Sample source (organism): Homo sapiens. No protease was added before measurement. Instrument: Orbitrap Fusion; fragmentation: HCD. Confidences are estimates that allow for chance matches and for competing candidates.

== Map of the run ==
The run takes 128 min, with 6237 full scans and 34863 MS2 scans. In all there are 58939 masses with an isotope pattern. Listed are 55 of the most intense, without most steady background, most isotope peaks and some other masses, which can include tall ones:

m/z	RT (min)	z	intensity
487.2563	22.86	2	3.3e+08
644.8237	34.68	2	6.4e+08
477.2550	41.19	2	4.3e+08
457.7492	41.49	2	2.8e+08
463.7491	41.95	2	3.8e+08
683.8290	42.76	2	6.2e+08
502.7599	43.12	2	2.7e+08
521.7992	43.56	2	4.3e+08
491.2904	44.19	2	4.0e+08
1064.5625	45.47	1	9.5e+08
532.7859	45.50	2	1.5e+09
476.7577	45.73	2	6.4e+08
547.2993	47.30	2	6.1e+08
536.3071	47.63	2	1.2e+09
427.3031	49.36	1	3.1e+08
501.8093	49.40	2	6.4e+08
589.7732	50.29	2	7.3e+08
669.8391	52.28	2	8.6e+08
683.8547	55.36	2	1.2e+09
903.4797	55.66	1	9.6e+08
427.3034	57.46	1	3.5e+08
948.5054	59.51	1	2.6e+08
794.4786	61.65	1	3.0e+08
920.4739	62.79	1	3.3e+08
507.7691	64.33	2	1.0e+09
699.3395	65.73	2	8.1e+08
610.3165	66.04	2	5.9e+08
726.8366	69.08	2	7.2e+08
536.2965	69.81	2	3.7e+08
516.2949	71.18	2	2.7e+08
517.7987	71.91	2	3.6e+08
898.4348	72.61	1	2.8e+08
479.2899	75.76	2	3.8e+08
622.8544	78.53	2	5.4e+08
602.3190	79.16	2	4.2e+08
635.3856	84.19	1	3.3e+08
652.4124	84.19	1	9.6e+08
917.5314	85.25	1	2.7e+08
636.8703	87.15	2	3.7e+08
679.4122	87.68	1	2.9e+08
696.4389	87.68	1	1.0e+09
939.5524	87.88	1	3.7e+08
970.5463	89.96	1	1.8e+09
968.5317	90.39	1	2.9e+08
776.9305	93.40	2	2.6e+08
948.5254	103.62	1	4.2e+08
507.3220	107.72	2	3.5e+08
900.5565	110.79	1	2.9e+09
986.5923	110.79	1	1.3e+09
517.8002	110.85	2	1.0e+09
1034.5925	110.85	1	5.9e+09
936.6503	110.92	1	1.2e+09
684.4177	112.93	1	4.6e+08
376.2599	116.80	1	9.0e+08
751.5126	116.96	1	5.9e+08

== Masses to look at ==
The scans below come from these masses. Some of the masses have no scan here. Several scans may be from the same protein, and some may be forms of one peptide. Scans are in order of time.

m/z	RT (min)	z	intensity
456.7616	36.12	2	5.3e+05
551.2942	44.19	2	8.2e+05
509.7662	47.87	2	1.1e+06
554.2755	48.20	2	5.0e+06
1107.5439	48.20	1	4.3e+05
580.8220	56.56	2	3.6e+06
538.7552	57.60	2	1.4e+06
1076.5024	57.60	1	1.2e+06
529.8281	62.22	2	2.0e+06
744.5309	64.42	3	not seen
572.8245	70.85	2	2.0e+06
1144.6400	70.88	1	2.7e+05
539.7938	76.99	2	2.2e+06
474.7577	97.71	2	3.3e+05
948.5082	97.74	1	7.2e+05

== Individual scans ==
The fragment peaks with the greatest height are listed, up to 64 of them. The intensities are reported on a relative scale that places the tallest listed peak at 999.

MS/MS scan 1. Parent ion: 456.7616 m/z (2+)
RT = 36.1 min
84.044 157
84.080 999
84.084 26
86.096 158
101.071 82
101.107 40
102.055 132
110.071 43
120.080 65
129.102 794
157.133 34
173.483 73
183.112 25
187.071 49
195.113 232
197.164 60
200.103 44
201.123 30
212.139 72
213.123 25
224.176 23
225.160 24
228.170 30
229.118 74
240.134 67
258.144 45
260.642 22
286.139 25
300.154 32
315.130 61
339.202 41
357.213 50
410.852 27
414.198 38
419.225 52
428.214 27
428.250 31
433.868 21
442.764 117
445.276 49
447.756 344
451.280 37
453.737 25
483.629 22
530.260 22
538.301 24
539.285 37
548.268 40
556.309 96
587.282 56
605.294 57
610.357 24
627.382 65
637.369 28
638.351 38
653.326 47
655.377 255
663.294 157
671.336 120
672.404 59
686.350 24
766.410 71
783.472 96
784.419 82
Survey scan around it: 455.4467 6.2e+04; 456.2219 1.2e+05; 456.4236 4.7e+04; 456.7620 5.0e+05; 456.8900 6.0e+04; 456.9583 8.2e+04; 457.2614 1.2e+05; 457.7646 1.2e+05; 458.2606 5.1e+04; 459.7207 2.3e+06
ID: KLDQAVAAP [0.98]
Marked peaks:
  84.044 imm Q-NH3
  84.080 imm K-NH3
  86.096 imm L/I
  101.071 imm Q
  101.107 a1
  224.176 b2-H2O
  225.160 b2-NH3
  240.134 y3-H2O
  258.144 y3
  315.130 internal DQA
  339.202 b3-H2O
  357.213 b3
  414.198 internal DQAV
  428.214 internal LDQA
  428.250 y5
  447.756 parent-H2O 2+
  538.301 b5-H2O
  539.285 b5-NH3
  556.309 b5
  627.382 a6
  637.369 b6-H2O
  638.351 b6-NH3
  653.326 y7-H2O
  655.377 b6
  671.336 y7
  766.410 y8-H2O
  784.419 y8

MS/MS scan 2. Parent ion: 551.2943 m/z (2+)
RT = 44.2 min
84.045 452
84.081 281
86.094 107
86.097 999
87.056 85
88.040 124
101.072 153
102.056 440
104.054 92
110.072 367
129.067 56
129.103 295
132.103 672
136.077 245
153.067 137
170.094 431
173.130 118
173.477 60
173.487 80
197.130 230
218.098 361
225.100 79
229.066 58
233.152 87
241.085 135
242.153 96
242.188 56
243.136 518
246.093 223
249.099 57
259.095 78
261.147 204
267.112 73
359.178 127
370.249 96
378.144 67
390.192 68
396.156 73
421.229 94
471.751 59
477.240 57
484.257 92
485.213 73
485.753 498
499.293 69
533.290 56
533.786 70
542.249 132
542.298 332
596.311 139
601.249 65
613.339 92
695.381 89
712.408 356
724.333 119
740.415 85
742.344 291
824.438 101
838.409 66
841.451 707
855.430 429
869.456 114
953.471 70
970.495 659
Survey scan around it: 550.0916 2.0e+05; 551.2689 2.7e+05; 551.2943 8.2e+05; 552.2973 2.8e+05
ID: KIQENVEEL [0.99]
Marked peaks:
  84.045 imm E-H2O
  84.081 imm K-NH3
  86.097 imm L/I
  87.056 imm N
  101.072 imm Q
  102.056 imm E
  132.103 y1
  241.085 internal EE-H2O
  242.153 internal IQ
  242.188 b2
  243.136 y2-H2O
  259.095 internal EE
  261.147 y2
  370.249 b3
  390.192 y3
  421.229 b7 2+
  477.240 b8-NH3 2+
  485.753 b8 2+
  499.293 b4
  542.298 parent-H2O 2+
  596.311 b5-NH3
  613.339 b5
  695.381 b6-NH3
  712.408 b6
  841.451 b7
  953.471 b8-NH3
  970.495 b8

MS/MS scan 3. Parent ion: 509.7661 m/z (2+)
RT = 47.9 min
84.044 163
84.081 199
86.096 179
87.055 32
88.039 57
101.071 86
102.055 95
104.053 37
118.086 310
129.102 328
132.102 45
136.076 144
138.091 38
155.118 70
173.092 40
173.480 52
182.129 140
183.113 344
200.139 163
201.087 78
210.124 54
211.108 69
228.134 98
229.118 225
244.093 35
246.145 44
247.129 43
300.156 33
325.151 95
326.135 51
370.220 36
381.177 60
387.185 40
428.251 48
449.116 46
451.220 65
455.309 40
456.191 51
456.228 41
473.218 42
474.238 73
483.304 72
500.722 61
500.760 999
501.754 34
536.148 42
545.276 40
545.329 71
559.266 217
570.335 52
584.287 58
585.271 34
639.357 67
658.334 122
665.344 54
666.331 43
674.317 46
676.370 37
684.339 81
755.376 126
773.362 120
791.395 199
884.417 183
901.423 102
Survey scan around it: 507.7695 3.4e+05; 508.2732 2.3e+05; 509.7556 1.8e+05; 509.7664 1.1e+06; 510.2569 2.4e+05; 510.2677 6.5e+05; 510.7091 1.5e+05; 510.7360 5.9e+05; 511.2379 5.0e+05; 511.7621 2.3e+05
ID: QVDMKVAEV [0.99]
Marked peaks:
  84.044 imm E-H2O
  84.081 imm K-NH3
  88.039 imm D
  101.071 a1
  102.055 imm E
  104.053 imm M
  118.086 y1
  173.092 internal AE-CO
  200.139 a2
  201.087 internal AE
  210.124 b2-H2O
  211.108 b2-NH3
  228.134 b2
  229.118 y2-H2O
  247.129 y2
  300.156 y3-H2O
  325.151 b3-H2O
  326.135 b3-NH3
  428.251 internal KVAE
  456.191 b4-H2O
  474.238 internal VDMK
  500.760 parent-H2O 2+
  545.329 y5
  584.287 b5-H2O
  585.271 b5-NH3
  676.370 y6
  684.339 b6-NH3
  755.376 b7-NH3
  791.395 y7
  884.417 b8-NH3

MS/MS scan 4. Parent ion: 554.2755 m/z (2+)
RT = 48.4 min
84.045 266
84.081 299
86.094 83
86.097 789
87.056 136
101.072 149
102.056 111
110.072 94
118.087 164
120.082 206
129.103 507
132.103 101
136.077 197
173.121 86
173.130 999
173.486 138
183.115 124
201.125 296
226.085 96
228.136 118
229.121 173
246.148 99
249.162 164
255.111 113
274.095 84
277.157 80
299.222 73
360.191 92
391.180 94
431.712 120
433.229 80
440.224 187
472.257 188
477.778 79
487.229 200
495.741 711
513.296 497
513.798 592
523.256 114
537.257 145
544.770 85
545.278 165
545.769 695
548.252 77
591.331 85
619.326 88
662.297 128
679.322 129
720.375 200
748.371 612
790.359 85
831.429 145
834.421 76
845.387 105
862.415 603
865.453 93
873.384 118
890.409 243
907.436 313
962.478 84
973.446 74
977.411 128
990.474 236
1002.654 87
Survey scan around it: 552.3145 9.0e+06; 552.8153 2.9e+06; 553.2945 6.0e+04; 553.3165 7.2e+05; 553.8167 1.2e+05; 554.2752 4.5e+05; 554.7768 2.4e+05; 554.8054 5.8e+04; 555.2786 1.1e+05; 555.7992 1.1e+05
ID: SLDRFENQV [0.99]
Marked peaks:
  84.045 imm E-H2O
  86.097 imm L/I
  87.056 imm N
  101.072 imm Q
  102.056 imm E
  118.087 y1
  120.082 imm F
  173.130 a2
  183.115 b2-H2O
  201.125 b2
  228.136 y2-H2O
  229.121 y2-NH3
  246.148 y2
  360.191 y3
  431.712 b7 2+
  472.257 b4
  487.229 b8-NH3 2+
  495.741 b8 2+
  545.278 parent-H2O 2+
  545.769 parent-NH3 2+
  548.252 internal DRFE
  591.331 a5
  619.326 b5
  720.375 a6
  748.371 b6
  834.421 a7
  845.387 b7-NH3
  862.415 b7
  890.409 y7-NH3
  907.436 y7
  962.478 a8
  973.446 b8-NH3
  990.474 b8

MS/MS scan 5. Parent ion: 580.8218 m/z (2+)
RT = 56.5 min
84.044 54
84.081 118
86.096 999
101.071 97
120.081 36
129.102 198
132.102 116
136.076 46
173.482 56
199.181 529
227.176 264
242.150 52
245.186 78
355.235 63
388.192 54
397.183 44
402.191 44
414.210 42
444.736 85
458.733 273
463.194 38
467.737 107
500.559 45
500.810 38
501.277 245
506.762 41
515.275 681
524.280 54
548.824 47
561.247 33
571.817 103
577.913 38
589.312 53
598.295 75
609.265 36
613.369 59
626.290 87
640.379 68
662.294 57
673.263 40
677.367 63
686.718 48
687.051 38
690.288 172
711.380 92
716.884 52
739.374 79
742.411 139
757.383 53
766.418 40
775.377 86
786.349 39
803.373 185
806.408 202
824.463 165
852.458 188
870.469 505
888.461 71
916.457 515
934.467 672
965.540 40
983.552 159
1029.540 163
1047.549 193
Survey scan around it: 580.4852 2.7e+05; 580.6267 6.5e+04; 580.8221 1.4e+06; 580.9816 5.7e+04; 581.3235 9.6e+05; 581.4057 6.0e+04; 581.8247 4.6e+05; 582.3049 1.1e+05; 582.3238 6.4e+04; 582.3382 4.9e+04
ID: ILQERM[Oxidation]ELL [0.99]
Marked peaks:
  84.044 imm E-H2O
  86.096 imm L/I
  101.071 imm Q
  132.102 y1
  199.181 a2
  227.176 b2
  242.150 internal LQ
  245.186 y2
  355.235 b3
  414.210 internal QER
  458.733 b7 2+
  467.737 y7 2+
  506.762 b8-NH3 2+
  515.275 b8 2+
  524.280 y8 2+
  548.824 parent-CH4SO 2+
  561.247 internal QERM[Oxidation]
  571.817 parent-H2O 2+
  613.369 y5-CH4SO
  640.379 b5
  677.367 y5
  742.411 y6-CH4SO
  806.408 y6
  852.458 b7-CH4SO
  870.469 y7-CH4SO
  888.461 a7
  916.457 b7
  934.467 y7
  965.540 b8-CH4SO
  983.552 y8-CH4SO
  1029.540 b8
  1047.549 y8

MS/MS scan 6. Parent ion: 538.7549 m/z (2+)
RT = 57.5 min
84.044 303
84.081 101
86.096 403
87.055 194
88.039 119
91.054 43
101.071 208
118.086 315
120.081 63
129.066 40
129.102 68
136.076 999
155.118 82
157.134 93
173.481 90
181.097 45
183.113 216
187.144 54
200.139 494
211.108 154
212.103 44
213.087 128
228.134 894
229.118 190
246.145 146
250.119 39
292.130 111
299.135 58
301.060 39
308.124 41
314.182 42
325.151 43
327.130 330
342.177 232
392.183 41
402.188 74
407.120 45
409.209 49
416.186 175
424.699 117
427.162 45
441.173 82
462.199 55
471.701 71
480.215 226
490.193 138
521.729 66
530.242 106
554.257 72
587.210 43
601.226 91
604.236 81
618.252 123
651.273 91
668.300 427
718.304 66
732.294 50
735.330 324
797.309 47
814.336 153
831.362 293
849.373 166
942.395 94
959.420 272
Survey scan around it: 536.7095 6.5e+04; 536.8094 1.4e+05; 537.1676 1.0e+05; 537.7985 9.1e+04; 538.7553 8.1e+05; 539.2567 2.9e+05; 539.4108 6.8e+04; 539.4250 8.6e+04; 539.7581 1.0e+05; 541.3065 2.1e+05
ID: NLNPDNYQV [0.99]
Marked peaks:
  84.044 imm Q-NH3
  86.096 imm L/I
  87.055 a1
  88.039 imm D
  101.071 imm Q
  118.086 y1
  136.076 imm Y
  200.139 a2
  211.108 b2-NH3
  212.103 internal NP
  213.087 internal PD
  228.134 b2
  229.118 y2-NH3
  246.145 y2
  292.130 internal YQ
  314.182 a3
  325.151 b3-NH3
  327.130 internal NPD
  342.177 b3
  392.183 y3-NH3
  409.209 y3
  441.173 internal NPDN
  490.193 internal PDNY
  530.242 parent-NH3 2+
  554.257 b5
  618.252 internal PDNYQ
  651.273 b6-NH3
  668.300 b6
  718.304 y6-NH3
  735.330 y6
  814.336 b7-NH3
  831.362 b7
  849.373 y7
  942.395 b8-NH3
  959.420 b8

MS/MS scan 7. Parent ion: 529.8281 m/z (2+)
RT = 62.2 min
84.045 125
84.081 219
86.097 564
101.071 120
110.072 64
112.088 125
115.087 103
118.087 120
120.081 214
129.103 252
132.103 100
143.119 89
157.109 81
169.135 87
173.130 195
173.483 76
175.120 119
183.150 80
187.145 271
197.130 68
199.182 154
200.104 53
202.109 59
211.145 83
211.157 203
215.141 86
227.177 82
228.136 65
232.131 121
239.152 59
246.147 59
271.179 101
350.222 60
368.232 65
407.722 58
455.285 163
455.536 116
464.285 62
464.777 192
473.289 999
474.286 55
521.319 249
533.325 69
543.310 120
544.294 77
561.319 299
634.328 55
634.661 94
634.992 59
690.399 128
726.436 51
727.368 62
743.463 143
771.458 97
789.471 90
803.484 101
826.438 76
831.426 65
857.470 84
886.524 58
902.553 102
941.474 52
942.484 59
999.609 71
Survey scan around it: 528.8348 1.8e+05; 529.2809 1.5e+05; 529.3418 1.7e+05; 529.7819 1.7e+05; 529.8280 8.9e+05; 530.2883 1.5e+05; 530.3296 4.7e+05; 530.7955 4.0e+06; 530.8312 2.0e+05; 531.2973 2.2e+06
ID: RVFASPLRL [0.99]
Marked peaks:
  86.097 imm L/I
  112.088 imm R-NH3
  120.081 imm F
  132.103 y1
  239.152 b2-NH3
  271.179 y2-NH3
  464.285 b8 2+
  474.286 b4
  521.319 parent-NH3 2+
  533.325 a5
  543.310 b5-H2O
  544.294 b5-NH3
  561.319 b5
  743.463 a7
  771.458 b7
  803.484 y7
  902.553 y8

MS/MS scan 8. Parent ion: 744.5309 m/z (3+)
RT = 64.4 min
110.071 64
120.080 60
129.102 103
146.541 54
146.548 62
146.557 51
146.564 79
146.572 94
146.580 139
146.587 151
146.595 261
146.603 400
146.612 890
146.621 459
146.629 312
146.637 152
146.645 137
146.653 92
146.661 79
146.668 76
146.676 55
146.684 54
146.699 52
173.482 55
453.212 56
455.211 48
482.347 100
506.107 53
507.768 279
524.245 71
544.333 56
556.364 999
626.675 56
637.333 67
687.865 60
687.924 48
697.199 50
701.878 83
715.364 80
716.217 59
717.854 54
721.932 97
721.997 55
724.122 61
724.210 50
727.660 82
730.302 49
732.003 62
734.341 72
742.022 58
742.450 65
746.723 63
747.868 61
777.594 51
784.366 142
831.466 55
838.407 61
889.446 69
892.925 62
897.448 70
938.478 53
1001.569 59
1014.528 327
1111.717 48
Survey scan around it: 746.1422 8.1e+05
ID: no confident match

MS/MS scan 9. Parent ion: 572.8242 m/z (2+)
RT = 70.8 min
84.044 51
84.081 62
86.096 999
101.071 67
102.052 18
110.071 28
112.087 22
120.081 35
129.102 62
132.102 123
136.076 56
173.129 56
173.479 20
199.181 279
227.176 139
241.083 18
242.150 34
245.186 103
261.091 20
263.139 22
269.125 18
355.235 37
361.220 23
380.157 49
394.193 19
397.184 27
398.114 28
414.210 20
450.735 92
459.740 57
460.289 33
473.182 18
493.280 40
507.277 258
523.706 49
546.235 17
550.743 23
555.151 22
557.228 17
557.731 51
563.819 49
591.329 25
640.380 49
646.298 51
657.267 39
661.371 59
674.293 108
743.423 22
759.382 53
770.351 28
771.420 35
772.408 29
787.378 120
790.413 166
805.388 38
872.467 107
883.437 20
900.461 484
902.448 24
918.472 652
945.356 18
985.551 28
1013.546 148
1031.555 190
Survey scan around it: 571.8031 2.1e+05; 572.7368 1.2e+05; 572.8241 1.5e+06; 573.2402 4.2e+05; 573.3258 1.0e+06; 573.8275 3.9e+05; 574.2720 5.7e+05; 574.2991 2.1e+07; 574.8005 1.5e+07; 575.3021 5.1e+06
Compared with scan 5, this peptide measures about 16.00 Da lighter. Shared peaks include that scan's b2, b3, b5, y1 and y2. Moved by the same mass, divided by the ion's charge: that scan's b7 to 900.461, b7 2+ to 450.735, b8 to 1013.546, b8 2+ to 507.277, y5 to 661.371.
ID: ILQERMELL [0.99]
Marked peaks:
  84.044 imm E-H2O
  86.096 imm L/I
  101.071 imm Q
  112.087 imm R-NH3
  132.102 y1
  199.181 a2
  227.176 b2
  242.150 internal LQ
  245.186 y2
  261.091 internal ME
  355.235 b3
  414.210 internal QER
  450.735 b7 2+
  459.740 y7 2+
  507.277 b8 2+
  546.235 internal ERME
  563.819 parent-H2O 2+
  640.380 b5
  661.371 y5
  743.423 a6
  771.420 b6
  772.408 y6-H2O
  790.413 y6
  872.467 a7
  883.437 b7-NH3
  900.461 b7
  918.472 y7
  985.551 a8
  1013.546 b8
  1031.555 y8

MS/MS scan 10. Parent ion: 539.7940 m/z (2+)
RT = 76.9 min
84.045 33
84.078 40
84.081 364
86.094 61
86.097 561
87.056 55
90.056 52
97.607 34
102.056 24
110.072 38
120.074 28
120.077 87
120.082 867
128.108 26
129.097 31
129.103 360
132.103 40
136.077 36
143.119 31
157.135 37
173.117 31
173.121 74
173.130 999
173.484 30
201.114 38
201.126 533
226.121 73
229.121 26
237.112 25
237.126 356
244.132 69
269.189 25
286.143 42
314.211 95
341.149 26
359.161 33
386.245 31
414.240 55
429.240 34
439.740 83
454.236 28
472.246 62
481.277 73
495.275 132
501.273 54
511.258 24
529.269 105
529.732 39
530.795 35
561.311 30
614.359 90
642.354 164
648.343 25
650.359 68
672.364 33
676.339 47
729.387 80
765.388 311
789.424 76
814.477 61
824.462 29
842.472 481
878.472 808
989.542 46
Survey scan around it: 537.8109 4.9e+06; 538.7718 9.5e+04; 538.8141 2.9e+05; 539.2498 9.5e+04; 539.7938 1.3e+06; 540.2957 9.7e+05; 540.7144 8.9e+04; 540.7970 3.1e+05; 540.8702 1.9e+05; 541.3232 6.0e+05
ID: SLLDKDGIFA [0.99]
Marked peaks:
  84.081 imm K-NH3
  86.097 imm L/I
  90.056 y1
  120.082 imm F
  173.130 a2
  201.126 b2
  229.121 internal LD
  237.126 y2
  244.132 internal DK
  286.143 internal DGI
  314.211 b3
  359.161 internal DKD
  414.240 internal KDGI
  429.240 b4
  439.740 y8 2+
  472.246 internal LDKD
  495.275 b9 2+
  530.795 parent-H2O 2+
  650.359 y6
  672.364 b6
  729.387 b7
  765.388 y7
  814.477 a8
  824.462 b8-H2O
  842.472 b8
  878.472 y8
  989.542 b9

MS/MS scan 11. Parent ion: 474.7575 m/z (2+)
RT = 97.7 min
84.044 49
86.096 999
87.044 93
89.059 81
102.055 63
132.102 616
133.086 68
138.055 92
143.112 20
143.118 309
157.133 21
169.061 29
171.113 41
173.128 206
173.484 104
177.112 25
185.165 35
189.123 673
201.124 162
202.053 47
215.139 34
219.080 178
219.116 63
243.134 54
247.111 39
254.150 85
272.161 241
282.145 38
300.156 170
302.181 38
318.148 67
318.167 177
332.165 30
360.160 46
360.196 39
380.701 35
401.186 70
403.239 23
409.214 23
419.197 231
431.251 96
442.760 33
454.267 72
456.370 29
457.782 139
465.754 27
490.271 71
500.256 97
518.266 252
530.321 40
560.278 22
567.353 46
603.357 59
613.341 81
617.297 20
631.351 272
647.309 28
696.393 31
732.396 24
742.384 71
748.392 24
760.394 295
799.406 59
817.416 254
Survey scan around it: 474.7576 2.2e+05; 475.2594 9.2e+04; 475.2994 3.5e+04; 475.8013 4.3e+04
ID: SLAM[Oxidation]VIEGL [0.99]
Marked peaks:
  84.044 imm E-H2O
  86.096 imm L/I
  102.055 imm E
  132.102 y1
  171.113 y2-H2O
  173.128 a2
  189.123 y2
  201.124 b2
  215.139 internal IE-CO
  219.080 internal AM[Oxidation]
  219.116 internal M[Oxidation]V-CO
  243.134 internal IE
  247.111 internal M[Oxidation]V
  254.150 b3-H2O
  272.161 b3
  300.156 y3-H2O
  318.148 internal AM[Oxidation]V
  318.167 y3
  332.165 internal LAM[Oxidation]
  360.196 internal M[Oxidation]VI
  401.186 b4-H2O
  419.197 b4
  431.251 y4
  442.760 parent-CH4SO 2+
  454.267 b5-CH4SO
  465.754 parent-H2O 2+
  490.271 a5
  500.256 b5-H2O
  518.266 b5
  530.321 y5
  567.353 b6-CH4SO
  603.357 a6
  613.341 b6-H2O
  631.351 b6
  696.393 b7-CH4SO
  732.396 a7
  742.384 b7-H2O
  748.392 y7
  760.394 b7
  799.406 b8-H2O
  817.416 b8

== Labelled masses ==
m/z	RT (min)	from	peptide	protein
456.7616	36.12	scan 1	KLDQAVAAP	EVC2
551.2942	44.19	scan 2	KIQENVEEL	EVC2
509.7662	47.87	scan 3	QVDMKVAEV	TRPC4AP
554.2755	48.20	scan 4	SLDRFENQV	TRPC4AP
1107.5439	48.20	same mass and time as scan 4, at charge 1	SLDRFENQV	TRPC4AP
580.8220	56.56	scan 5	ILQERM[Oxidation]ELL	JAKMIP2
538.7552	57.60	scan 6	NLNPDNYQV	MYO9A
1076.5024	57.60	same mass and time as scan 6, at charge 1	NLNPDNYQV	MYO9A
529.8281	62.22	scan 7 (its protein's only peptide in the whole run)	RVFASPLRL	ZNF580 (rests on one peptide)
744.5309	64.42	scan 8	no label	-
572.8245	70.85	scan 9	ILQERMELL	JAKMIP2
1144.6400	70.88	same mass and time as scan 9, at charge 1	ILQERMELL	JAKMIP2
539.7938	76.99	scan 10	SLLDKDGIFA	MYO9A
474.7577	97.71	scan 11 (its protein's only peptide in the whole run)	SLAM[Oxidation]VIEGL	DPY19L4 (rests on one peptide)
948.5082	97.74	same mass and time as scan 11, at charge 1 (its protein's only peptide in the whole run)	SLAM[Oxidation]VIEGL	DPY19L4 (rests on one peptide)

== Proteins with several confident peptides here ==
- Scans 1 and 2: 2 peptides of Limbin (EVC2, Q86UK5). These scans cover residues 568-576 and 891-899 of its 1308 residues.
- Scans 3 and 4: 2 peptides of Short transient receptor potential channel 4-associated protein (TRPC4AP, Q8TEL6). These scans cover residues 634-649 of its 797 residues.
- Scans 6 and 10: 2 peptides of Unconventional myosin-IXa (MYO9A, B2RTY4). These scans cover residues 816-825 and 988-996 of its 2548 residues.